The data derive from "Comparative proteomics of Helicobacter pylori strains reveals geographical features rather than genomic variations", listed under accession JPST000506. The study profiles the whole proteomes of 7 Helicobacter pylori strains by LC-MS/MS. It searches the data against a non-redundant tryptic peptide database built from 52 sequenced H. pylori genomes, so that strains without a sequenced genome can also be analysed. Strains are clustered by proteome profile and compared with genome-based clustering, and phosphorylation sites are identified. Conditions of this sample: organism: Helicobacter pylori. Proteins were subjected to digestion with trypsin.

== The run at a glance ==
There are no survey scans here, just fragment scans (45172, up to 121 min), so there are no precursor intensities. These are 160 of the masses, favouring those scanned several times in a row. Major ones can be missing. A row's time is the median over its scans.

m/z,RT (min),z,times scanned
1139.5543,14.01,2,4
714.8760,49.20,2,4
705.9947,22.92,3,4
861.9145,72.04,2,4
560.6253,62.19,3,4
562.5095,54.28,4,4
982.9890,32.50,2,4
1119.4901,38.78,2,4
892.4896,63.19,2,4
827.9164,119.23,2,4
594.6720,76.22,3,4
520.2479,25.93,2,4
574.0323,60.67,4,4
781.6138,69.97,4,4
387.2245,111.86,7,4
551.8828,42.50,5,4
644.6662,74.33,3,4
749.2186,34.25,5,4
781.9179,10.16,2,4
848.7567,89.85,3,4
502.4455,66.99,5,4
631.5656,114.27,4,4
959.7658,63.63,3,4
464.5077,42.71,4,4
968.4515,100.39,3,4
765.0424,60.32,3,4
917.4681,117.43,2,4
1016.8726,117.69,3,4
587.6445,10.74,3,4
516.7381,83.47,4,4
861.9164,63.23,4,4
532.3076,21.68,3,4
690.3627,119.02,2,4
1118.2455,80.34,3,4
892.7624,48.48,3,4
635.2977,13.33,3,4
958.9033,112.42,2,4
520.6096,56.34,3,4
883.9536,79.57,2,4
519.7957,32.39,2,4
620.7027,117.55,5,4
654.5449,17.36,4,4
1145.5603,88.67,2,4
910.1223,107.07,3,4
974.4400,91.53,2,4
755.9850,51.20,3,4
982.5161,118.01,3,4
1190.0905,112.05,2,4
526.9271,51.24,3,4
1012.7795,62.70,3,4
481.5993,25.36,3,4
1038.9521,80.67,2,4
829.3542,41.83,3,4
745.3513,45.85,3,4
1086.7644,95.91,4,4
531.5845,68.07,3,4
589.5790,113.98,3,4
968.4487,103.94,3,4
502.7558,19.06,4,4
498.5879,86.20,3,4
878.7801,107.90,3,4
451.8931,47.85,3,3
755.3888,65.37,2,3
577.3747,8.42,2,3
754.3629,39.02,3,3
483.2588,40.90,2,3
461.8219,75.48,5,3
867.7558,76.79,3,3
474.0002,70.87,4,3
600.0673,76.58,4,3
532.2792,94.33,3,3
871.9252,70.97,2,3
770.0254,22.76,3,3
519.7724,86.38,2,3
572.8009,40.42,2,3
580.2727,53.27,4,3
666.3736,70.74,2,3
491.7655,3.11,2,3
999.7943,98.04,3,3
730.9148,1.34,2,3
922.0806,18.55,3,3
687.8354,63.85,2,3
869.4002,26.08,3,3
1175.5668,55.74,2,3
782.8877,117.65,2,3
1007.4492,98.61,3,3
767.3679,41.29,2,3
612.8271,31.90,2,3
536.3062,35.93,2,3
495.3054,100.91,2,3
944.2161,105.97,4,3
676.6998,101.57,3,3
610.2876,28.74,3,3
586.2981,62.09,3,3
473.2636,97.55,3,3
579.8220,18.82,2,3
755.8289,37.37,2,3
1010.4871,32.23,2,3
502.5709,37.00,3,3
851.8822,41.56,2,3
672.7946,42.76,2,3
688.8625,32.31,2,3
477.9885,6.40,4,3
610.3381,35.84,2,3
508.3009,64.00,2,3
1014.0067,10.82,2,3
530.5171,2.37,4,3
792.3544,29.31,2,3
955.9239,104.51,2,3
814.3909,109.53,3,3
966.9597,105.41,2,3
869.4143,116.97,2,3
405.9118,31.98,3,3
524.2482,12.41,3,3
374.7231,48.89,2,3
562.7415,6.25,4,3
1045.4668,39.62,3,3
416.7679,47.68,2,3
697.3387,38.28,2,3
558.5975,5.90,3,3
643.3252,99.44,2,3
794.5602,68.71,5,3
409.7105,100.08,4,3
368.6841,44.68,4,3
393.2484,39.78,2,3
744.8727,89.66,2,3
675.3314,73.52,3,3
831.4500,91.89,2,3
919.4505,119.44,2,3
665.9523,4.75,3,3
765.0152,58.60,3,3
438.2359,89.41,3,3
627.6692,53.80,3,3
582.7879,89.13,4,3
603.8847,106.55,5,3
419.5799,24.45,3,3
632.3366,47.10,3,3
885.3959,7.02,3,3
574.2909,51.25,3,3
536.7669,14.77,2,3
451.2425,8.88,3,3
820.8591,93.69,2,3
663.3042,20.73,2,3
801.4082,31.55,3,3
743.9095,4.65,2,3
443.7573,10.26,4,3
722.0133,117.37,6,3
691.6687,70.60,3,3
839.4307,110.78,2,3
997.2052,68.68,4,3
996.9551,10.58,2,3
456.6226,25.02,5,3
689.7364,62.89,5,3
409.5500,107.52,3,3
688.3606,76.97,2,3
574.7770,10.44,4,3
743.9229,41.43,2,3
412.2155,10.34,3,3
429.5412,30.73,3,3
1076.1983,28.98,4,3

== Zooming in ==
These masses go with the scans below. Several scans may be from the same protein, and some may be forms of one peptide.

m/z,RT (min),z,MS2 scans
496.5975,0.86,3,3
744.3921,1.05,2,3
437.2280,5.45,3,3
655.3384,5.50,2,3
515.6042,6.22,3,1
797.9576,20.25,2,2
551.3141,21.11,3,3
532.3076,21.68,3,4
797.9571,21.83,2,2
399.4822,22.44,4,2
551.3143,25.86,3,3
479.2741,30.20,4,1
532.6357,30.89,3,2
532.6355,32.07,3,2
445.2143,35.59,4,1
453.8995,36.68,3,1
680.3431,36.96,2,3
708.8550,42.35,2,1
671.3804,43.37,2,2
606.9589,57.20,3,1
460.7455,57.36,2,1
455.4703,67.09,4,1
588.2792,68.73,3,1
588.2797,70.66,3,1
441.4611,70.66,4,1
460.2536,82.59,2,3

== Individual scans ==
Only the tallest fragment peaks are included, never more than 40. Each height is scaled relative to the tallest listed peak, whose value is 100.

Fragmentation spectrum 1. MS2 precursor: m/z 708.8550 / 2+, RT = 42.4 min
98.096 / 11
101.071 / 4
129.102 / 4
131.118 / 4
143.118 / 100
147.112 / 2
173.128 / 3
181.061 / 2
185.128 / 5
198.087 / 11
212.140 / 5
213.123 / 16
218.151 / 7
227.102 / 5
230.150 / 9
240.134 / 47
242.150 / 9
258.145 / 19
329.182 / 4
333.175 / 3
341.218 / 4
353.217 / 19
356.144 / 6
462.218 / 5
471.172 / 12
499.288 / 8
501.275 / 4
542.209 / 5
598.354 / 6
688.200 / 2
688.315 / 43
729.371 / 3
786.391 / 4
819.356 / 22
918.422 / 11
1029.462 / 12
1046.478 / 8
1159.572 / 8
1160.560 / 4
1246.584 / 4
Assignments:
- a1, 143.12
- b2-H2O, 240.13
- y6, 688.32
- y7, 819.36
- b2, 258.15
- b3-H2O, 353.22
- PEED internal, 471.17
- y9-NH3, 1029.46
- y8, 918.42
- IQ internal, 242.15
- a2, 230.15
- b4, 499.29
- y10, 1159.57
- y9, 1046.48
- y2, 218.15
- PEE internal, 356.14
- b5, 598.35
- y4, 462.22
- PEEDA internal, 542.21
- PE internal, 227.10
- y11, 1246.58
- imm Q, 101.07
- IQV internal, 341.22
- SIQ internal, 329.18
- y1-H2O, 129.10
- y3, 333.18
- y1, 147.11
Top hit: [Carbamidomethyl]-LSIQVMPEEDAK
Estimated confidence: very likely
Source protein: Catalase (katA, P77872)

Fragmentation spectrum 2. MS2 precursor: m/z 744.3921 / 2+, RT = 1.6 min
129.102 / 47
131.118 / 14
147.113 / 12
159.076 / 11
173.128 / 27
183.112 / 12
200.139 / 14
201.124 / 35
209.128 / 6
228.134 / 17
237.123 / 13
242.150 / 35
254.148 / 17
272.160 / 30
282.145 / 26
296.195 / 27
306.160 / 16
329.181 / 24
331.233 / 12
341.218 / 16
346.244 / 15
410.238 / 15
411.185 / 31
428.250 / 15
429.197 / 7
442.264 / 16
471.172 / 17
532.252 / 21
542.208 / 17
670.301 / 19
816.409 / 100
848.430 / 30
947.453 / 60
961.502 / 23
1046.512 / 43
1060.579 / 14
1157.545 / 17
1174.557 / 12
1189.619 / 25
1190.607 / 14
Assignments:
- y7, 816.41
- y8, 947.45
- y1-H2O, 129.10
- y9, 1046.51
- b2, 201.12
- IQ internal, 242.15
- a2, 173.13
- b3-H2O, 296.20
- SIQ internal, 329.18
- PEEDAK internal, 670.30
- PEEDA internal, 542.21
- PEED internal, 471.17
- QV internal, 228.13
- y10-NH3, 1157.55
- IQV internal, 341.22
- b4, 442.26
- SIQV internal, 428.25
- y3, 346.24
- AK internal, 200.14
- y1, 147.11
- b2-H2O, 183.11
Top hit: LSIQVMPEEDAKK
Estimated confidence: near certain
Source protein: Catalase (katA, P77872)

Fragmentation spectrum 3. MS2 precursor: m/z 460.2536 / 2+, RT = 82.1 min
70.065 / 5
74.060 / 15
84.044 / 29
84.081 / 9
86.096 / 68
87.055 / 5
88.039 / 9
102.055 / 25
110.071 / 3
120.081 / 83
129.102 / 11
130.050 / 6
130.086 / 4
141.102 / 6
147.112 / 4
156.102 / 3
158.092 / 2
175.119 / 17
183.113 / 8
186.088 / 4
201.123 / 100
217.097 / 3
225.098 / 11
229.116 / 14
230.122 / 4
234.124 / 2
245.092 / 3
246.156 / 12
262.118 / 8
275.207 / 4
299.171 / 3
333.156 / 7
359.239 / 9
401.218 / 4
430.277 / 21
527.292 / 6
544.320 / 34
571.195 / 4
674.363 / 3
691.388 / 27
Assignments:
- a2, 201.12
- imm F, 120.08
- imm L/I, 86.10
- y5, 544.32
- y6, 691.39
- y4, 430.28
- y1, 175.12
- b2, 229.12
- y2, 246.16
- a1, 88.04
- y3, 359.24
- FN internal, 262.12
- FNA internal, 333.16
- y5-NH3, 527.29
- imm N, 87.06
- NA internal, 186.09
- NAI internal, 299.17
- FN-CO internal, 234.12
- y1-NH3, 158.09
Top hit: DLFNAIAR
Estimated confidence: near certain
Source protein: Catalase (katA, P77872)

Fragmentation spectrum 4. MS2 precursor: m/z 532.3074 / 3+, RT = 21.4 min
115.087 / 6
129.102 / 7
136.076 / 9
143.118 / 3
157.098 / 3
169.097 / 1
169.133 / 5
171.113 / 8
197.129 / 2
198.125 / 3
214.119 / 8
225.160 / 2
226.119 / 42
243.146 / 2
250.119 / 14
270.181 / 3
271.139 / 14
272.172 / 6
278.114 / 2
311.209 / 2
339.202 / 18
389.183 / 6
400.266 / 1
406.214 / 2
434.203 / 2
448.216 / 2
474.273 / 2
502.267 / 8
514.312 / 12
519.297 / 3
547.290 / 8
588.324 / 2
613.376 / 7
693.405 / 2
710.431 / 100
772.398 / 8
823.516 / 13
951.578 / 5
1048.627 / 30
Assignments:
- y6, 710.43
- PQ internal, 226.12
- y9, 1048.63
- PQI internal, 339.20
- GVN internal, 271.14
- NY-CO internal, 250.12
- y7, 823.52
- y4, 514.31
- imm Y, 136.08
- b2, 171.11
- YPQI internal, 502.27
- VN internal, 214.12
- b5, 547.29
- b7, 772.40
- y5, 613.38
- GV-CO internal, 129.10
- y2, 272.17
- YPQ internal, 389.18
- PV-CO internal, 169.13
- y8, 951.58
- b3, 270.18
- a2, 143.12
- PQ-CO internal, 198.13
- GV internal, 157.10
- a5, 519.30
- y6-NH3, 693.41
- PV internal, 197.13
- GVNY internal, 434.20
- NK internal, 243.15
- NY internal, 278.11
- y3, 400.27
Top hit: LGVNYPQIPVNKPR
Estimated confidence: near certain
Source protein: Catalase (katA, P77872)

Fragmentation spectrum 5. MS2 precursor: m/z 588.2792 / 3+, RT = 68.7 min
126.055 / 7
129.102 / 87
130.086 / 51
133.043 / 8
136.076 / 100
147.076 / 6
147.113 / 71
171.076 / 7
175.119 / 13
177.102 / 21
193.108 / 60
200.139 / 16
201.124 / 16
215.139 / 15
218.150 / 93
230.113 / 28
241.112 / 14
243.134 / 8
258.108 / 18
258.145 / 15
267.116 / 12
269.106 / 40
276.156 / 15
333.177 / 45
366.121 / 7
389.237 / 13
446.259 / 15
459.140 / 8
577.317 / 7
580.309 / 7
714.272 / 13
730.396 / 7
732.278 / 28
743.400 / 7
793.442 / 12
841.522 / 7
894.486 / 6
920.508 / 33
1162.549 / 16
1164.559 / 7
Assignments:
- y2, 218.15
- y1-H2O, 129.10
- y1, 147.11
- y1-NH3, 130.09
- y3, 333.18
- b2, 269.11
- b7, 732.28
- y2-NH3, 201.12
- y2-H2O, 200.14
- y4, 446.26
- a2, 241.11
- b7-H2O, 714.27
- y7, 793.44
- b3-H2O, 366.12
- y8, 894.49
Top hit: HMDGFGSHTFSLIN[Deamidated]AK
Estimated confidence: near certain
Source protein: Catalase (katA, P77872)

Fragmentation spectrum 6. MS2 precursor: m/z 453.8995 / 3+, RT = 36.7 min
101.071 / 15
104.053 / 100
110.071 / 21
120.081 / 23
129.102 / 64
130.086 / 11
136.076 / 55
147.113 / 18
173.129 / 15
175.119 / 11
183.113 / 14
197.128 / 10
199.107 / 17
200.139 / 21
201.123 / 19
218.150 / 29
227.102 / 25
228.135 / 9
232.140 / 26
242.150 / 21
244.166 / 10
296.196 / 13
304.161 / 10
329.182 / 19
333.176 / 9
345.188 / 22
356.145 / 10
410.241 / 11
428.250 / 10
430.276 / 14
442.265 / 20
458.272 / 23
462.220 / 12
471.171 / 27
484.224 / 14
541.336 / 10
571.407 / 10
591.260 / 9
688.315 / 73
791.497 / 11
Against scan 1, the neutral mass is about 57.02 Da lighter. Recurring here: scan 1's y1, y2, y3, y4 and y6. Shifted by that mass: that scan's b2 to 201.12, b4 to 442.27, b5 to 541.34.
Assignments:
- imm M, 104.05
- y6, 688.32
- y1-H2O, 129.10
- y2, 218.15
- PEED internal, 471.17
- PE internal, 227.10
- y2-H2O, 200.14
- IQ internal, 242.15
- b4, 442.27
- SIQ internal, 329.18
- b2, 201.12
- y1, 147.11
- PE-CO internal, 199.11
- imm Q, 101.07
- a2, 173.13
- b2-H2O, 183.11
- b3-H2O, 296.20
- y4, 462.22
- y1-NH3, 130.09
- b5, 541.34
- SIQV internal, 428.25
- PEE internal, 356.15
- y5, 591.26
- y3, 333.18
- QV internal, 228.14
Top hit: LSIQVMPEEDAK
Estimated confidence: near certain
Source protein: Catalase (katA, P77872)

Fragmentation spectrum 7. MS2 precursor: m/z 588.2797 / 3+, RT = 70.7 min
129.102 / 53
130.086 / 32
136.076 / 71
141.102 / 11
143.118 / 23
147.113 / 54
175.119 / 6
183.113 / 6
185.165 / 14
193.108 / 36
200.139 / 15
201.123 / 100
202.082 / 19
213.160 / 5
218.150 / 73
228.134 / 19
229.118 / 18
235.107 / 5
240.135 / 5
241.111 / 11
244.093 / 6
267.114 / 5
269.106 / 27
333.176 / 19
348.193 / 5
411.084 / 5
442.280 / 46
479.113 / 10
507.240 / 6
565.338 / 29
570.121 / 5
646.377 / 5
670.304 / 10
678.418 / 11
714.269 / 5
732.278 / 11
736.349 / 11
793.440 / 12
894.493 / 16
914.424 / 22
Same precursor as scan 5, but 2 min later. Shared peaks include scan 5's b2, b7, y1, y2, y3, y7 and y8.
Assignments:
- y2-NH3, 201.12
- y2, 218.15
- y1, 147.11
- y1-H2O, 129.10
- y1-NH3, 130.09
- b2, 269.11
- y3, 333.18
- IN[Deamidated] internal, 229.12
- y8, 894.49
- y2-H2O, 200.14
- y7, 793.44
- b7, 732.28
- a2, 241.11
- y6, 646.38
- FSL internal, 348.19
- b7-H2O, 714.27
- FS internal, 235.11
Top hit: HMDGFGSHTFSLIN[Deamidated]AK
Estimated confidence: near certain
Source protein: Catalase (katA, P77872)

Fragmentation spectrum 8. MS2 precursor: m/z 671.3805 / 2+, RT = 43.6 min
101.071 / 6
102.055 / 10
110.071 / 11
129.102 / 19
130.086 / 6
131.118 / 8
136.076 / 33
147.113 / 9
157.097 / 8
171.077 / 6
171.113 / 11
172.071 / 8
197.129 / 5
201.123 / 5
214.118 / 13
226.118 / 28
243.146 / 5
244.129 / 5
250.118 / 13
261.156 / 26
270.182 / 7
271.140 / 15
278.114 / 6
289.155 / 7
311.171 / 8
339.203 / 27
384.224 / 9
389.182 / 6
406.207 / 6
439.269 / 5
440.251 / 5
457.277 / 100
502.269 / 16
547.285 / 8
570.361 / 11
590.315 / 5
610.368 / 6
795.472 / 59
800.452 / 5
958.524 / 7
Relative to scan 4, the neutral mass is about 253.15 Da lighter. Recurring here: scan 4's b2, b3 and b5. Moved by the same mass: that scan's y3 to 147.11 (y1 here), y4 to 261.16 (y2 here), y6 to 457.28 (y4 here), y7 to 570.36 (y5 here), y9 to 795.47 (y7 here).
Assignments:
- y4, 457.28
- y7, 795.47
- imm Y, 136.08
- PQ internal, 226.12
- PQI internal, 339.20
- y2, 261.16
- y1-H2O, 129.10
- YPQI internal, 502.27
- GVN internal, 271.14
- VN internal, 214.12
- NY-CO internal, 250.12
- b2, 171.11
- y5, 570.36
- y1, 147.11
- b4, 384.22
- PVN internal, 311.17
- b5, 547.29
- GV internal, 157.10
- b3, 270.18
- NY internal, 278.11
- y1-NH3, 130.09
- YPQ internal, 389.18
- imm Q, 101.07
- y2-NH3, 244.13
- y2-H2O, 243.15
- y4-NH3, 440.25
- y4-H2O, 439.27
- PV internal, 197.13
Top hit: LGVNYPQIPVNK
Estimated confidence: near certain
Source protein: Catalase (katA, P77872)

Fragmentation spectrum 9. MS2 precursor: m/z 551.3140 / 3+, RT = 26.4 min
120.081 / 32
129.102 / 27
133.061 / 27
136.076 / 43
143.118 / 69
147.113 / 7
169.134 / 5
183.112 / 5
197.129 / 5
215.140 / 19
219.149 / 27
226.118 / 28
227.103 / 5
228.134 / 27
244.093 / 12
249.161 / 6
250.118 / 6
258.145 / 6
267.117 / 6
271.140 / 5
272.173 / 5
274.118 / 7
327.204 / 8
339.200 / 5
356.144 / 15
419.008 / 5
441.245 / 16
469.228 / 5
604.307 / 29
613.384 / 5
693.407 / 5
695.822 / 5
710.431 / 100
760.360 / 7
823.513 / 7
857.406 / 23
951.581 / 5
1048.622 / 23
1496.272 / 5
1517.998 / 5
Against scan 4, this peptide measures about 57.02 Da heavier. The peaks in common include that scan's y2, y5, y6, y7, y8 and y9. Shifted by that mass: that scan's b2 to 228.13, b3 to 327.20, b5 to 604.31.
Assignments:
- y6, 710.43
- a1, 143.12
- imm Y, 136.08
- b5, 604.31
- PQ internal, 226.12
- b2, 228.13
- y9, 1048.62
- b4, 441.25
- b3, 327.20
- y7, 823.51
- PQI internal, 339.20
- PV internal, 197.13
- GVN internal, 271.14
- y8, 951.58
- y2, 272.17
- y5, 613.38
- y6-NH3, 693.41
- PV-CO internal, 169.13
Top hit: [Carbamidomethyl]-LGVNYPQIPVNKPR
Estimated confidence: likely
Source protein: Catalase (katA, P77872), if the peptide is right

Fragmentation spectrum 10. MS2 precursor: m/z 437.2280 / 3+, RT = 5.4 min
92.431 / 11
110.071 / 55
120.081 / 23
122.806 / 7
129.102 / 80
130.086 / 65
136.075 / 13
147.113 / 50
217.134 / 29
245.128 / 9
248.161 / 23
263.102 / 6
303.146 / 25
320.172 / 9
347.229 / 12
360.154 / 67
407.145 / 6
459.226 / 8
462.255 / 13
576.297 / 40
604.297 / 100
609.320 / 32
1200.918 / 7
Assignments:
- b4, 604.30
- y1-H2O, 129.10
- PFD internal, 360.15
- y1-NH3, 130.09
- imm H, 110.07
- y1, 147.11
- y5, 609.32
- PF-CO internal, 217.13
- b2-NH3, 303.15
- y2, 248.16
- imm F, 120.08
- imm Y, 136.08
- y4, 462.26
- y3, 347.23
- PF internal, 245.13
- b2, 320.17
- PFDV internal, 459.23
- FD internal, 263.10
Top hit: YRFHPFDVTK
Estimated confidence: near certain
Source protein: Catalase (katA, P77872)

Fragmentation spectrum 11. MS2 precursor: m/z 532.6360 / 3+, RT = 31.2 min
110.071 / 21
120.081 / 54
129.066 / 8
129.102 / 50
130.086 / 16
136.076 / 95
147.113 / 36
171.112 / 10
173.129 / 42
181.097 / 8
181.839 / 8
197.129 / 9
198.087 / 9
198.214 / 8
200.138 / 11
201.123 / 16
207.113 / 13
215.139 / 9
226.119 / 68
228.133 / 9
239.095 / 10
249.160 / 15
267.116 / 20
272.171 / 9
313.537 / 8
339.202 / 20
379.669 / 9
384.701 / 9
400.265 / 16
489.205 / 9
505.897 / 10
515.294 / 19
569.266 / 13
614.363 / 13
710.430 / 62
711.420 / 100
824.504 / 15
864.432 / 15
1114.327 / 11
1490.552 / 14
Against scan 4, the neutral mass is about 0.99 Da heavier. Recurring here: that scan's b2, y2 and y3. Moved by the same mass: that scan's y4 to 515.29, y5 to 614.36, y6 to 711.42, y7 to 824.50.
Assignments:
- y6, 711.42
- imm Y, 136.08
- PQI internal, 339.20
- y4, 515.29
- y3, 400.27
- y7, 824.50
- y5, 614.36
- b2, 171.11
- y2, 272.17
Top hit: LGVNYPQIPVN[Deamidated]KPR
Estimated confidence: near certain
Source protein: Catalase (katA, P77872)

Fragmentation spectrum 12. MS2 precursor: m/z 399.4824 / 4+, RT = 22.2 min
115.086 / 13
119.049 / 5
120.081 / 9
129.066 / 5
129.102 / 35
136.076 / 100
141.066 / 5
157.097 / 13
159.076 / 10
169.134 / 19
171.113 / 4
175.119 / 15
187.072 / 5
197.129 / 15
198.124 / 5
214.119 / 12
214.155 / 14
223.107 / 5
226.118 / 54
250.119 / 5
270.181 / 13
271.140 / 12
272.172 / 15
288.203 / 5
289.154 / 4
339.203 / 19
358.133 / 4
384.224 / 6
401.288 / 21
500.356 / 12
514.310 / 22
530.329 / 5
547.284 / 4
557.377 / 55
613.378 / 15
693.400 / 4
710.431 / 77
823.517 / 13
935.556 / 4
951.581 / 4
The same neutral mass as scan 4, at another charge. The peaks in common include that scan's b3, b5, y2, y4, y5, y6, y7 and y8.
Assignments:
- imm Y, 136.08
- y6, 710.43
- PQ internal, 226.12
- GV-CO internal, 129.10
- y4, 514.31
- PQI internal, 339.20
- PV-CO internal, 169.13
- PV internal, 197.13
- y1, 175.12
- y2, 272.17
- y5, 613.38
- GV internal, 157.10
- y7, 823.52
- b3, 270.18
- GVN internal, 271.14
- VN internal, 214.12
- b4, 384.22
- PQ-CO internal, 198.12
- y6-NH3, 693.40
- b2, 171.11
- y8, 951.58
- b5, 547.28
Top hit: LGVNYPQIPVNKPR
Estimated confidence: near certain
Source protein: Catalase (katA, P77872)

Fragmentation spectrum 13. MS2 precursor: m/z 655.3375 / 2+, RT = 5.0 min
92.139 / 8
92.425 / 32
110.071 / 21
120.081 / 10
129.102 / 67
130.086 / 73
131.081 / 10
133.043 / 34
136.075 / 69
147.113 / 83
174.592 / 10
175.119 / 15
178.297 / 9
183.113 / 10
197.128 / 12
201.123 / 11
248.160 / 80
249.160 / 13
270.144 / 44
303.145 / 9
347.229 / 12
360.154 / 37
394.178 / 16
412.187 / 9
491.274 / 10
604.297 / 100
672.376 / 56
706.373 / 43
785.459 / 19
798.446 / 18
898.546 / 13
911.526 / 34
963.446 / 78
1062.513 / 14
The same neutral mass as scan 10, in a different charge state and at about the same time. Shared peaks include that scan's b4, y1, y2 and y3.
Assignments:
- b4, 604.30
- y1, 147.11
- y2, 248.16
- b7, 963.45
- y1-NH3, 130.09
- imm Y, 136.08
- y1-H2O, 129.10
- y6, 706.37
- PFD internal, 360.15
- imm H, 110.07
- b8, 1062.51
- y3, 347.23
- VT internal, 201.12
- VT-H2O internal, 183.11
- imm F, 120.08
- b2-NH3, 303.15
Top hit: YRFHPFDVTK
Estimated confidence: very likely
Source protein: Catalase (katA, P77872)

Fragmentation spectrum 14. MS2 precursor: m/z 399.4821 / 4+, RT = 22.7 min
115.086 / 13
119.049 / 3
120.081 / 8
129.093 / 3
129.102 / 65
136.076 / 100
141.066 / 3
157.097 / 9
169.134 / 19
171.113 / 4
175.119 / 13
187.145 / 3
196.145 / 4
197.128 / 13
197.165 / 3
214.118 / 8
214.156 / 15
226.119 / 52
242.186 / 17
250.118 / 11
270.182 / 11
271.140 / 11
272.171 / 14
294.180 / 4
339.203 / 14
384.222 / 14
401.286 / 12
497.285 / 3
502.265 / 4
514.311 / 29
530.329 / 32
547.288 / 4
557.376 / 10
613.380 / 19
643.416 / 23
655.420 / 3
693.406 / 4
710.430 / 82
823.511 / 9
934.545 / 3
The same neutral mass as scan 4, in a different charge state. Shared peaks include that scan's b2, b3, b5, y2, y4, y5, y6 and y7.
Assignments:
- imm Y, 136.08
- y6, 710.43
- GV-CO internal, 129.10
- PQ internal, 226.12
- y4, 514.31
- PV-CO internal, 169.13
- y5, 613.38
- a3, 242.19
- b4, 384.22
- y2, 272.17
- PQI internal, 339.20
- PV internal, 197.13
- y1, 175.12
- b3, 270.18
- GVN internal, 271.14
- y7, 823.51
- GV internal, 157.10
- VN internal, 214.12
- b2, 171.11
- y6-NH3, 693.41
- b5, 547.29
- YPQI internal, 502.27
- y4-NH3, 497.29
- y8-NH3, 934.55
Top hit: LGVNYPQIPVNKPR
Estimated confidence: near certain
Source protein: Catalase (katA, P77872)

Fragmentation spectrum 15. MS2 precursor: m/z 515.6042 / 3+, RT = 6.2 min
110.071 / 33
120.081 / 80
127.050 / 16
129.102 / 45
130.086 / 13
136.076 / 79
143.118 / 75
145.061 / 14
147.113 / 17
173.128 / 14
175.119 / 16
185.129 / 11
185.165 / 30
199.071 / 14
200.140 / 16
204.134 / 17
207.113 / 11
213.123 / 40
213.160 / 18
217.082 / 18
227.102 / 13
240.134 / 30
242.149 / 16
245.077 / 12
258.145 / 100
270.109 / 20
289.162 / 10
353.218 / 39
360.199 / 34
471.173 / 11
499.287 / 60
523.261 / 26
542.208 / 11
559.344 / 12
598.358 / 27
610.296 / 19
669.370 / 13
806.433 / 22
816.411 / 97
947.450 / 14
Assignments:
- b2, 258.15
- y7, 816.41
- a1, 143.12
- b4, 499.29
- y1-H2O, 129.10
- b3-H2O, 353.22
- b2-H2O, 240.13
- b5, 598.36
- ED-CO internal, 217.08
- y1, 147.11
- AK internal, 200.14
- IQ internal, 242.15
- y8, 947.45
- y1-NH3, 130.09
- PE internal, 227.10
- ED internal, 245.08
- PEED internal, 471.17
- PEEDA internal, 542.21
Top hit: [Carbamidomethyl]-LSIQVMPEEDAKK
Estimated confidence: toss-up
Source protein: Catalase (katA, P77872), if the peptide is right

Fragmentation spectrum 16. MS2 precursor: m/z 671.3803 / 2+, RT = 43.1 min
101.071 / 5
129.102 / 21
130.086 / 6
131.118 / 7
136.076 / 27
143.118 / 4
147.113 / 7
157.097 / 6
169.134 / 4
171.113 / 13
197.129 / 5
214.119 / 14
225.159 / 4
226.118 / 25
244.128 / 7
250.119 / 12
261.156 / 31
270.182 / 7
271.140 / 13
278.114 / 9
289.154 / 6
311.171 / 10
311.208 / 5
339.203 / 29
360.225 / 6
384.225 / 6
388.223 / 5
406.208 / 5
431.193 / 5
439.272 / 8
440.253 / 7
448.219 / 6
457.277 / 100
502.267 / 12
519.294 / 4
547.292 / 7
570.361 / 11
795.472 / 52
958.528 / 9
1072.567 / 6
The same precursor as scan 8. Recurring here: that scan's b3, b4, b5, y1, y2, y4, y5 and y7.
Assignments:
- y4, 457.28
- y7, 795.47
- y2, 261.16
- PQI internal, 339.20
- imm Y, 136.08
- PQ internal, 226.12
- y1-H2O, 129.10
- VN internal, 214.12
- GVN internal, 271.14
- b2, 171.11
- YPQI internal, 502.27
- NY-CO internal, 250.12
- y5, 570.36
- PVN internal, 311.17
- NY internal, 278.11
- y8, 958.53
- b5, 547.29
- b3, 270.18
- y2-NH3, 244.13
- y1, 147.11
- y4-NH3, 440.25
- b4, 384.23
- GV internal, 157.10
- y1-NH3, 130.09
- y3, 360.23
- PV internal, 197.13
- imm Q, 101.07
- a5, 519.29
- a2, 143.12
- PV-CO internal, 169.13
Top hit: LGVNYPQIPVNK
Estimated confidence: near certain
Source protein: Catalase (katA, P77872)

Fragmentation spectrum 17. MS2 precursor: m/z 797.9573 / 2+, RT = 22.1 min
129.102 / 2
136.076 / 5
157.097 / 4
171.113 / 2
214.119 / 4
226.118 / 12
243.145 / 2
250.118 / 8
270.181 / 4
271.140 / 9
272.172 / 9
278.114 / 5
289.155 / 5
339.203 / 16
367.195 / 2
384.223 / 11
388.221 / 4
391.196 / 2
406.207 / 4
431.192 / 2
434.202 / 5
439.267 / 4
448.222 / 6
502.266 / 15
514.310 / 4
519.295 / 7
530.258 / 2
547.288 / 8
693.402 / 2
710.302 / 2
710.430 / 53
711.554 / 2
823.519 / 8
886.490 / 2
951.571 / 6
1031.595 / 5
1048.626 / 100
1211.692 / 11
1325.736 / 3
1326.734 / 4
Same neutral mass as scan 4, in a different charge state. Shared peaks include scan 4's b3, b5, y2, y4, y6, y7, y8 and y9.
Assignments:
- y9, 1048.63
- y6, 710.43
- PQI internal, 339.20
- YPQI internal, 502.27
- PQ internal, 226.12
- b4, 384.22
- y10, 1211.69
- y2, 272.17
- GVN internal, 271.14
- b5, 547.29
- NY-CO internal, 250.12
- y7, 823.52
- a5, 519.30
- y8, 951.57
- y9-NH3, 1031.60
- imm Y, 136.08
- GVNY internal, 434.20
- NY internal, 278.11
- VN internal, 214.12
- y11 M+1, 1326.73
- b3, 270.18
- y4, 514.31
- PVNK internal, 439.27
- GV internal, 157.10
- y11, 1325.74
- GV-CO internal, 129.10
- y6-NH3, 693.40
- b2, 171.11
- b4-NH3, 367.20
- NK internal, 243.15
- b5-NH3, 530.26
Top hit: LGVNYPQIPVNKPR
Estimated confidence: near certain
Source protein: Catalase (katA, P77872)

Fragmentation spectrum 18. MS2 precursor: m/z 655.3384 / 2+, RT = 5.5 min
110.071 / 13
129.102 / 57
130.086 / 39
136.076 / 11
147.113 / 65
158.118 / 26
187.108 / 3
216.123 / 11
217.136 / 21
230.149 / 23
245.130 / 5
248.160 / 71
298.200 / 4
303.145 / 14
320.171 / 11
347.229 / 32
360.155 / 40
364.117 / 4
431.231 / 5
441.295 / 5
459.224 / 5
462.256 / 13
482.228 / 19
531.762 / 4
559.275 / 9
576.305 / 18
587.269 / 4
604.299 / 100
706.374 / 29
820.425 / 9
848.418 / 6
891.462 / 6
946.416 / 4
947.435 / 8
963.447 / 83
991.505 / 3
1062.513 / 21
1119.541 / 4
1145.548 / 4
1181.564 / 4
The same neutral mass as scan 10, at another charge and at about the same time. The peaks in common include scan 10's b2, b4, y1, y2, y3 and y4.
Assignments:
- b4, 604.30
- b7, 963.45
- y2, 248.16
- y1, 147.11
- y1-H2O, 129.10
- PFD internal, 360.16
- y1-NH3, 130.09
- y3, 347.23
- y6, 706.37
- y2-H2O, 230.15
- b8, 1062.51
- b7^2+, 482.23
- a4, 576.31
- b2-NH3, 303.15
- y4, 462.26
- imm H, 110.07
- imm Y, 136.08
- b2, 320.17
- a6, 820.43
- b6, 848.42
- PF internal, 245.13
- PFDV internal, 459.22
- b8^2+, 531.76
- b9-H2O, 1145.55
- b7-NH3, 946.42
- b4-NH3, 587.27
Top hit: YRFHPFDVTK
Estimated confidence: near certain
Source protein: Catalase (katA, P77872)

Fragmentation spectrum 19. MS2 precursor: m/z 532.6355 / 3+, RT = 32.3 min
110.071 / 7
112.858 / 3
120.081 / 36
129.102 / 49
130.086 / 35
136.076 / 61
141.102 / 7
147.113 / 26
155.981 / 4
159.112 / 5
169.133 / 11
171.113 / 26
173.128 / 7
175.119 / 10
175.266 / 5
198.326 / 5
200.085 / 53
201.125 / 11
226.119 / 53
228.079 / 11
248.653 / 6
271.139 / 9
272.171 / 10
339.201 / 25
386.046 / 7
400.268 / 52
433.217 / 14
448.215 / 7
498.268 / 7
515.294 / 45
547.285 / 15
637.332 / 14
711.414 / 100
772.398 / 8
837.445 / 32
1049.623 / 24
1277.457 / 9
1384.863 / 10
Same precursor as scan 11. Shared peaks include scan 11's b2, y2, y3, y4 and y6.
Assignments:
- y6, 711.41
- imm Y, 136.08
- PQ internal, 226.12
- y3, 400.27
- y4, 515.29
- b2, 171.11
- PQI internal, 339.20
- b5, 547.29
- y1, 175.12
- y2, 272.17
- GVN internal, 271.14
- b7, 772.40
- y4-NH3, 498.27
Top hit: LGVNYPQIPVN[Deamidated]KPR
Estimated confidence: very likely
Source protein: Catalase (katA, P77872)

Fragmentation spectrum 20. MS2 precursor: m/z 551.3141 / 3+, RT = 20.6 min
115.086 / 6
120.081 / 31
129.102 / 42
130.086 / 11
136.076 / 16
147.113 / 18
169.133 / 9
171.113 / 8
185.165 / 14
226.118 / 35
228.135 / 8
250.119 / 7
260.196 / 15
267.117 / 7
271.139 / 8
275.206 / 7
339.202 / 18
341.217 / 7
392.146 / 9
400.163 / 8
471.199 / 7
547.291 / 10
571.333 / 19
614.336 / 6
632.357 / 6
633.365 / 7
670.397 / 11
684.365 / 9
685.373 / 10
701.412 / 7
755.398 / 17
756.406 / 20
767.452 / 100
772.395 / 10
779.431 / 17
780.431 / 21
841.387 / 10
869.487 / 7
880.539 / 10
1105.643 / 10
Assignments:
- y6, 767.45
- y4, 571.33
- PQI internal, 339.20
- imm Y, 136.08
- y5, 670.40
- y7, 880.54
- y9, 1105.64
- b5, 547.29
- b7, 772.40
- b2, 171.11
- GVN internal, 271.14
Top hit: LGVNYPQIPVNK[Carbamidomethyl]PR
Estimated confidence: long shot
Source protein: Catalase (katA, P77872), if the peptide is right

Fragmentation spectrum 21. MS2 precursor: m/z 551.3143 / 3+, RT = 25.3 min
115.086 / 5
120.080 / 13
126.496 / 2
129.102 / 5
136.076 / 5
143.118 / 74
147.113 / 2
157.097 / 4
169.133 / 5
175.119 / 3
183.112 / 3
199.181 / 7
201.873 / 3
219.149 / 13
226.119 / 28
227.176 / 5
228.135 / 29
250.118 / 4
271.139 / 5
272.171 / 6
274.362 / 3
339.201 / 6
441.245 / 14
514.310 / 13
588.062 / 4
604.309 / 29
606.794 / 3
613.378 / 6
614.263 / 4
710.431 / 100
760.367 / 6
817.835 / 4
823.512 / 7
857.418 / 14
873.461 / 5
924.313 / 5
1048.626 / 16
Against scan 12, the neutral mass is about 57.02 Da heavier. Recurring here: that scan's y1, y2, y4, y5, y6 and y7. Moved by the same mass: scan 12's b2 to 228.14, b4 to 441.25, b5 to 604.31.
Assignments:
- y6, 710.43
- a1, 143.12
- b2, 228.14
- b5, 604.31
- PQ internal, 226.12
- y9, 1048.63
- b4, 441.25
- y4, 514.31
- y7, 823.51
- y5, 613.38
- y2, 272.17
- PQI internal, 339.20
- GV-CO internal, 129.10
- GVN internal, 271.14
- imm Y, 136.08
- GV internal, 157.10
- y1, 175.12
Top hit: [Carbamidomethyl]-LGVNYPQIPVNKPR
Estimated confidence: likely
Source protein: Catalase (katA, P77872), if the peptide is right

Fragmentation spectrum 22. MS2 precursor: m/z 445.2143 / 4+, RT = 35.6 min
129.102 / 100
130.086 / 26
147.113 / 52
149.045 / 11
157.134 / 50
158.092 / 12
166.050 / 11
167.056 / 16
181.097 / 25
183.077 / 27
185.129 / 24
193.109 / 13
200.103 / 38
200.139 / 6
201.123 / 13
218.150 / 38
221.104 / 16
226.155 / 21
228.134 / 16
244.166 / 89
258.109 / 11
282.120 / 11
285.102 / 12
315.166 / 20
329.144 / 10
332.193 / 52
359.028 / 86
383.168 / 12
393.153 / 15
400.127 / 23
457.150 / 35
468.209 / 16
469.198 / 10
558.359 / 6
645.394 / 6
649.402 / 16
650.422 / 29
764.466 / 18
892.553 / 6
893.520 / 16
Assignments:
- y1-H2O, 129.10
- y1, 147.11
- y3, 332.19
- y2, 218.15
- b4, 457.15
- y1-NH3, 130.09
- b3, 400.13
- y3-NH3, 315.17
- b2-CH4SO, 221.10
- b4-CH4SO, 393.15
- y2-NH3, 201.12
- b2, 285.10
- GSHT internal, 383.17
- GSH internal, 282.12
- y2-H2O, 200.14
- y6, 645.39
- y5, 558.36
Top hit: HM[Oxidation]DGFGSHTFSLINAK
Estimated confidence: near certain
Source protein: Catalase (katA, P77872)

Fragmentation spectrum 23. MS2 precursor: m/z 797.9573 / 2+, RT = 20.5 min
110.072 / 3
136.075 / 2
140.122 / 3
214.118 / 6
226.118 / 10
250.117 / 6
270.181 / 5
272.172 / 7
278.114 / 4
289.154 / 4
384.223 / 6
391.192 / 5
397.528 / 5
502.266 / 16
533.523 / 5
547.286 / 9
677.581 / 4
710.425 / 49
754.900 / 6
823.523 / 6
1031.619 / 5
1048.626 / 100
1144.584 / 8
Same precursor as scan 17, but 2 min earlier. Shared peaks include scan 17's b3, b4, b5, y2, y6, y7 and y9.
Assignments:
- y9, 1048.63
- y6, 710.43
- YPQI internal, 502.27
- PQ internal, 226.12
- b5, 547.29
- y2, 272.17
- VN internal, 214.12
- b4, 384.22
- NY-CO internal, 250.12
- y7, 823.52
- b3, 270.18
- NY internal, 278.11
- imm Y, 136.08
Top hit: LGVNYPQIPVNKPR
Estimated confidence: very likely
Source protein: Catalase (katA, P77872)

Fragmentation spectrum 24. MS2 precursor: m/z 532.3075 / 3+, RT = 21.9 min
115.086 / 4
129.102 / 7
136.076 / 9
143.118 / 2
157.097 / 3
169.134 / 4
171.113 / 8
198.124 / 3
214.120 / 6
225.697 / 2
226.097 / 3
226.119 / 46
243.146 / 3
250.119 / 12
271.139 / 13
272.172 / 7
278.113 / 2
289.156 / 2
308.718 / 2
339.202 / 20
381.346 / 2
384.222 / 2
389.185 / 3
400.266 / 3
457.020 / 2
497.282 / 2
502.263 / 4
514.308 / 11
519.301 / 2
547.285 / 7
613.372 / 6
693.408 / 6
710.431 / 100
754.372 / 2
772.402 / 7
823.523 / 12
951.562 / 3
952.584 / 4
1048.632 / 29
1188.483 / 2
The same neutral mass as scan 12, in a different charge state and at about the same time. Shared peaks include scan 12's b4, b5, y2, y4, y5, y6, y7 and y8.
Assignments:
- y6, 710.43
- PQ internal, 226.12
- y9, 1048.63
- PQI internal, 339.20
- GVN internal, 271.14
- NY-CO internal, 250.12
- y7, 823.52
- y4, 514.31
- imm Y, 136.08
- b2, 171.11
- GV-CO internal, 129.10
- y2, 272.17
- b7, 772.40
- b5, 547.29
- y6-NH3, 693.41
- VN internal, 214.12
- y5, 613.37
- YPQI internal, 502.26
- YPQ internal, 389.19
- GV internal, 157.10
- NK internal, 243.15
- y8, 951.56
- y3, 400.27
- PQ-CO internal, 198.12
- b4, 384.22
- NY internal, 278.11
- y4-NH3, 497.28
- a2, 143.12
Top hit: LGVNYPQIPVNKPR
Estimated confidence: near certain
Source protein: Catalase (katA, P77872)

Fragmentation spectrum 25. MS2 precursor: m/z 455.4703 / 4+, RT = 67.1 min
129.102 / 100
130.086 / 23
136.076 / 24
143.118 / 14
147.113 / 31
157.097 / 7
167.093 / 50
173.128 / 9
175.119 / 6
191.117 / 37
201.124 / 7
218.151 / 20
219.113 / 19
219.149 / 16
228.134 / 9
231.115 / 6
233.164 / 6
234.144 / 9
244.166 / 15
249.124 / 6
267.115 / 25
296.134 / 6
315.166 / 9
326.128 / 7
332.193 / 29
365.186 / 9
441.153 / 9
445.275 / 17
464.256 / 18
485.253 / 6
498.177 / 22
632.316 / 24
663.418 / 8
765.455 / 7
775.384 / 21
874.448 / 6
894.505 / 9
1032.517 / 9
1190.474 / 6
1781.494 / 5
Assignments:
- y1-H2O, 129.10
- a1, 167.09
- y1, 147.11
- y3, 332.19
- y1-NH3, 130.09
- b4, 498.18
- y2, 218.15
- y4, 445.28
- y3-NH3, 315.17
- b3, 441.15
- b2, 326.13
- y2-NH3, 201.12
Top hit: [Carbamidomethyl]-HMDGFGSHTFSLINAK
Estimated confidence: long shot
Source protein: Catalase (katA, P77872), if the peptide is right

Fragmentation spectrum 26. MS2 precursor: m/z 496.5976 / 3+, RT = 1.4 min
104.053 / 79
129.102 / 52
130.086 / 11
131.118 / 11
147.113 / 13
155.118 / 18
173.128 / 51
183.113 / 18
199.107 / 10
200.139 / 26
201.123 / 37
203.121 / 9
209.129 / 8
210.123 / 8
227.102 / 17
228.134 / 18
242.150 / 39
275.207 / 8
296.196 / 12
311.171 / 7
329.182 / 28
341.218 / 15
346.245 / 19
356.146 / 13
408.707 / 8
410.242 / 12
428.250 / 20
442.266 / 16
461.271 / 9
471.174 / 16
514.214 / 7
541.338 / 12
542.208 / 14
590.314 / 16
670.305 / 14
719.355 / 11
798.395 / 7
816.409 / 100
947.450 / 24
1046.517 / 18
The same neutral mass as scan 2, at another charge and at about the same time. Shared peaks include that scan's b2, b4, y1, y3, y7, y8 and y9.
Assignments:
- y7, 816.41
- imm M, 104.05
- y1-H2O, 129.10
- a2, 173.13
- IQ internal, 242.15
- b2, 201.12
- SIQ internal, 329.18
- AK internal, 200.14
- y8, 947.45
- SIQV internal, 428.25
- y3, 346.25
- QV internal, 228.13
- y9, 1046.52
- b2-H2O, 183.11
- PE internal, 227.10
- PEED internal, 471.17
- y5, 590.31
- b4, 442.27
- IQV internal, 341.22
- PEEDAK internal, 670.31
- PEEDA internal, 542.21
- PEE internal, 356.15
- y1, 147.11
- b3-H2O, 296.20
- b5, 541.34
- y1-NH3, 130.09
- y6, 719.36
- PE-CO internal, 199.11
- y4, 461.27
- y2, 275.21
- y7^2+, 408.71
- SIQ-H2O internal, 311.17
- y7-H2O, 798.40
Top hit: LSIQVMPEEDAKK
Estimated confidence: near certain
Source protein: Catalase (katA, P77872)

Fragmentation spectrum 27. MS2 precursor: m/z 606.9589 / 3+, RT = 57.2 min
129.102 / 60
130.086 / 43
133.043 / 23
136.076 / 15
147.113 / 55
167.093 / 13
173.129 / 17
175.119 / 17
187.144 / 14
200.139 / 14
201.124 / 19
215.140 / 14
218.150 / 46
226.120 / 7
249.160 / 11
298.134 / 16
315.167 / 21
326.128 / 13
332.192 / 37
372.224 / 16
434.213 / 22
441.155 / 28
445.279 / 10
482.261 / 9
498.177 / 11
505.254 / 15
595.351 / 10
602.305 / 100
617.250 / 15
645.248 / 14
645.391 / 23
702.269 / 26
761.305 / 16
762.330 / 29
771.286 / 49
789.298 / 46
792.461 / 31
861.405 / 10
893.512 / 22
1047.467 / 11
Against scan 22, the neutral mass is about 41.03 Da heavier. Shared peaks include that scan's y1, y2, y3 and y6. Shifted by that mass: that scan's b2 to 326.13, b3 to 441.16, b4 to 498.18.
Assignments:
- y1-H2O, 129.10
- y1, 147.11
- b7-H2O, 771.29
- b7, 789.30
- y2, 218.15
- y1-NH3, 130.09
- y3, 332.19
- y7, 792.46
- b3, 441.16
- b6, 702.27
- y6, 645.39
- y8, 893.51
- y3-NH3, 315.17
- y2-NH3, 201.12
- a2, 298.13
- a7, 761.31
- a5, 617.25
- y2-H2O, 200.14
- b5, 645.25
- b2, 326.13
- a1, 167.09
- b4, 498.18
- y4, 445.28
Top hit: [Carbamidomethyl]-HMDGFGSHTFSLINAK
Estimated confidence: likely
Runners-up: H[Carbamidomethyl]MDGFGSHTFSLINAK - long shot
The doubt is over which residue is modified.
Source protein: Catalase (katA, P77872), if the peptide is right

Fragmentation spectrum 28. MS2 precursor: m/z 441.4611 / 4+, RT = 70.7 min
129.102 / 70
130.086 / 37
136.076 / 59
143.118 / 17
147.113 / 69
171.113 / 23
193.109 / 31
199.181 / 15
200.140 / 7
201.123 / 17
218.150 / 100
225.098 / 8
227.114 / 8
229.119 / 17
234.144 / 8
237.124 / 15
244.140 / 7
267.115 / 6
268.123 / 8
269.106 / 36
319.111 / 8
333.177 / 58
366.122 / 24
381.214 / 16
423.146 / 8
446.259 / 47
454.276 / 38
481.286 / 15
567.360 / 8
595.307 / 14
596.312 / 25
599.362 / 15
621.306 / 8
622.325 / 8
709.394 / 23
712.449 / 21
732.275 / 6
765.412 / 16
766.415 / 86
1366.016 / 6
Same neutral mass as scan 5, in a different charge state, but 2 min later. Recurring here: that scan's b2, b7, y1, y2, y3 and y4.
Assignments:
- y2, 218.15
- y1-H2O, 129.10
- y1, 147.11
- y3, 333.18
- y4, 446.26
- y1-NH3, 130.09
- b2, 269.11
- b3-H2O, 366.12
- y2-NH3, 201.12
- b4-H2O, 423.15
- y2-H2O, 200.14
- b7, 732.28
Top hit: HMDGFGSHTFSLIN[Deamidated]AK
Estimated confidence: very likely
Source protein: Catalase (katA, P77872)

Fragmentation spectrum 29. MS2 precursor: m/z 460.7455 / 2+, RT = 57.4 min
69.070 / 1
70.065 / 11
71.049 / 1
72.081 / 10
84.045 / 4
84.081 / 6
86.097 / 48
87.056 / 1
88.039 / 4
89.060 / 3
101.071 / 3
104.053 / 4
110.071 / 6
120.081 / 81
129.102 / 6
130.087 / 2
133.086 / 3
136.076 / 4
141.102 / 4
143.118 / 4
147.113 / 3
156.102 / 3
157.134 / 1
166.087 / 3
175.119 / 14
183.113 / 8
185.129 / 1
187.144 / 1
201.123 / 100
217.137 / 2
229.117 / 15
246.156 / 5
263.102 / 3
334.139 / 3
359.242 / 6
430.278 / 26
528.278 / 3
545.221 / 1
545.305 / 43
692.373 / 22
Assignments:
- a2, 201.12
- imm F, 120.08
- imm L/I, 86.10
- y5, 545.31
- y4, 430.28
- y6, 692.37
- b2, 229.12
- y1, 175.12
- y3, 359.24
- y2, 246.16
- a1, 88.04
- FD internal, 263.10
- y5-NH3, 528.28
- FDA internal, 334.14
- AI internal, 185.13
- AI-CO internal, 157.13
Top hit: DLFDAIAR
Estimated confidence: near certain
Source protein: Catalase (katA, P77872) (or a close relative)

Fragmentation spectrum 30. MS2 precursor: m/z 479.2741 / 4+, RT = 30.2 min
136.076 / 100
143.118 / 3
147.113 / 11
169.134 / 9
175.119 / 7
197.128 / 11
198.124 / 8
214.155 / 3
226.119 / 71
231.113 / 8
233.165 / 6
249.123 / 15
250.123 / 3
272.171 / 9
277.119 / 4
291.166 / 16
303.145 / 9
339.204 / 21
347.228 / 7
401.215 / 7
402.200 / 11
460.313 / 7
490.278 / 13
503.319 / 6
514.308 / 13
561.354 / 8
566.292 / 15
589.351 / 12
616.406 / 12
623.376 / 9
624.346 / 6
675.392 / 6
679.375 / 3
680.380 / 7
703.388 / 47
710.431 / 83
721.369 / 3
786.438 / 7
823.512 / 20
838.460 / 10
Relative to scan 24, the neutral mass is about 319.17 Da heavier. Shared peaks include scan 24's y2, y4, y6 and y7. Moved by the same mass: that scan's b2 to 490.28 (b4 here), b4 to 703.39 (b6 here).
Assignments:
- imm Y, 136.08
- y6, 710.43
- PQ internal, 226.12
- b6, 703.39
- PQI internal, 339.20
- y7, 823.51
- b4, 490.28
- y4, 514.31
- b5, 589.35
- PV internal, 197.13
- PV-CO internal, 169.13
- y2, 272.17
- b2-NH3, 303.15
- PQ-CO internal, 198.12
- a5, 561.35
- y1, 175.12
- a6, 675.39
Top hit: YRLGVNYPQIPVNKPR
Estimated confidence: near certain
Source protein: Catalase (katA, P77872)

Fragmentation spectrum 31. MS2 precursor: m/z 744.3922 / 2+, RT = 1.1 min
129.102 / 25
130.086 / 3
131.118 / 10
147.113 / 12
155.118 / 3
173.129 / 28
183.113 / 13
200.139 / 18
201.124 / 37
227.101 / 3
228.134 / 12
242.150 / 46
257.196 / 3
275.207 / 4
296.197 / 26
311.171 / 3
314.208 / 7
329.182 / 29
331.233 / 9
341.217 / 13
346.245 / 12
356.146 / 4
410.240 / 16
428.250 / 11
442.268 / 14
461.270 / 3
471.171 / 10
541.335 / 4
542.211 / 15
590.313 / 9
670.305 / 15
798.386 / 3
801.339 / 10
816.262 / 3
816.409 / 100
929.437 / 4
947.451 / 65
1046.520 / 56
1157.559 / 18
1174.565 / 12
Same precursor as scan 2. Recurring here: scan 2's b2, b4, y1, y3, y7, y8 and y9.
Assignments:
- y7, 816.41
- y8, 947.45
- y9, 1046.52
- IQ internal, 242.15
- b2, 201.12
- SIQ internal, 329.18
- a2, 173.13
- b3-H2O, 296.20
- y1-H2O, 129.10
- y10-NH3, 1157.56
- AK internal, 200.14
- PEEDA internal, 542.21
- PEEDAK internal, 670.31
- b4, 442.27
- IQV internal, 341.22
- b2-H2O, 183.11
- y1, 147.11
- y3, 346.25
- QV internal, 228.13
- SIQV internal, 428.25
- PEED internal, 471.17
- y5, 590.31
- b3, 314.21
- y2, 275.21
- b5, 541.34
- PEE internal, 356.15
- y8-H2O, 929.44
- PE internal, 227.10
- y1-NH3, 130.09
- y4, 461.27
- SIQ-H2O internal, 311.17
- y2-H2O, 257.20
Top hit: LSIQVMPEEDAKK
Estimated confidence: near certain
Source protein: Catalase (katA, P77872)

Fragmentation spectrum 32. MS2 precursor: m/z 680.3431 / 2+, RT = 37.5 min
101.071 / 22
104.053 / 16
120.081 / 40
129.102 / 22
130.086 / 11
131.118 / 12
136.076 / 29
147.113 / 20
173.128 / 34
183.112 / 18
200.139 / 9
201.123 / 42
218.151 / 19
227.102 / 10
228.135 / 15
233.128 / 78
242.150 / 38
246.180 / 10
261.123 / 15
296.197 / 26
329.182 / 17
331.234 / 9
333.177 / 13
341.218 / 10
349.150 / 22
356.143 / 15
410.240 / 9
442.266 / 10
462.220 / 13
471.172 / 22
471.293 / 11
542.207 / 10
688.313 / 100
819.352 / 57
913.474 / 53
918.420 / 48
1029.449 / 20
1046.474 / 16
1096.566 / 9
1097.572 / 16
The same neutral mass as scan 6, at another charge. Shared peaks include scan 6's b2, b4, y1, y2, y3, y4 and y6.
Assignments:
- y6, 688.31
- y7, 819.35
- y8, 918.42
- b2, 201.12
- IQ internal, 242.15
- a2, 173.13
- b3-H2O, 296.20
- PEED internal, 471.17
- y1-H2O, 129.10
- imm Q, 101.07
- y1, 147.11
- y9-NH3, 1029.45
- y2, 218.15
- b2-H2O, 183.11
- SIQ internal, 329.18
- imm M, 104.05
- y9, 1046.47
- QV internal, 228.14
- PEE internal, 356.14
- y3, 333.18
- y4, 462.22
- y1-NH3, 130.09
- b4, 442.27
- IQV internal, 341.22
- PE internal, 227.10
- PEEDA internal, 542.21
- y2-H2O, 200.14
Top hit: LSIQVMPEEDAK
Estimated confidence: near certain
Source protein: Catalase (katA, P77872)

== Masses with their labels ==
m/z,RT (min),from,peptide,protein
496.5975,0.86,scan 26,LSIQVMPEEDAKK,katA
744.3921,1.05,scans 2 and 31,LSIQVMPEEDAKK,katA
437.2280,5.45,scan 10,YRFHPFDVTK,katA
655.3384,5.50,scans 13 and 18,YRFHPFDVTK,katA
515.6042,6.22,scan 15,[Carbamidomethyl]-LSIQVMPEEDAKK (only a guess),"katA, if the peptide is right"
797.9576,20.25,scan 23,LGVNYPQIPVNKPR,katA
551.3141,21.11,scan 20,LGVNYPQIPVNK[Carbamidomethyl]PR (only a guess),"katA, if the peptide is right"
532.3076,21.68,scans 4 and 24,LGVNYPQIPVNKPR,katA
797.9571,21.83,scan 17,LGVNYPQIPVNKPR,katA
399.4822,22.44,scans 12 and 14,LGVNYPQIPVNKPR,katA
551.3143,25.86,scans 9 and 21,[Carbamidomethyl]-LGVNYPQIPVNKPR (uncertain),"katA, if the peptide is right"
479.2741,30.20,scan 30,YRLGVNYPQIPVNKPR,katA
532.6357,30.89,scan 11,LGVNYPQIPVN[Deamidated]KPR,katA
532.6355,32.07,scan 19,LGVNYPQIPVN[Deamidated]KPR,katA
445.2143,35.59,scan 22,HM[Oxidation]DGFGSHTFSLINAK,katA
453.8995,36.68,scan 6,LSIQVMPEEDAK,katA
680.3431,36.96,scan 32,LSIQVMPEEDAK,katA
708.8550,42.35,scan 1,[Carbamidomethyl]-LSIQVMPEEDAK,katA
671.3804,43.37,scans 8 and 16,LGVNYPQIPVNK,katA
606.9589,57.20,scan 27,[Carbamidomethyl]-HMDGFGSHTFSLINAK (uncertain),"katA, if the peptide is right"
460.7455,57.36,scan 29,DLFDAIAR,katA (or a close relative)
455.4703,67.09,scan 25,[Carbamidomethyl]-HMDGFGSHTFSLINAK (only a guess),"katA, if the peptide is right"
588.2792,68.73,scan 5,HMDGFGSHTFSLIN[Deamidated]AK,katA
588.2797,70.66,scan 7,HMDGFGSHTFSLIN[Deamidated]AK,katA
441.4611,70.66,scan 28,HMDGFGSHTFSLIN[Deamidated]AK,katA
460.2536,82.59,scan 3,DLFNAIAR,katA

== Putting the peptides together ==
- Scans 1, 2, 3, 4, 5, 6, 7, 8, 10, 11, 12, 13, 14, 16, 17, 18, 19, 22, 23, 24, 26, 28, 29, 30, 31 and 32: 9 peptides of Catalase (katA, P77872). These scans cover residues 192-207, 245-252, 260-282 and 345-360 of its 505 residues. 1 of the peptides could also come from a close relative. Scans 9, 15, 20, 21, 25 and 27 may belong here too.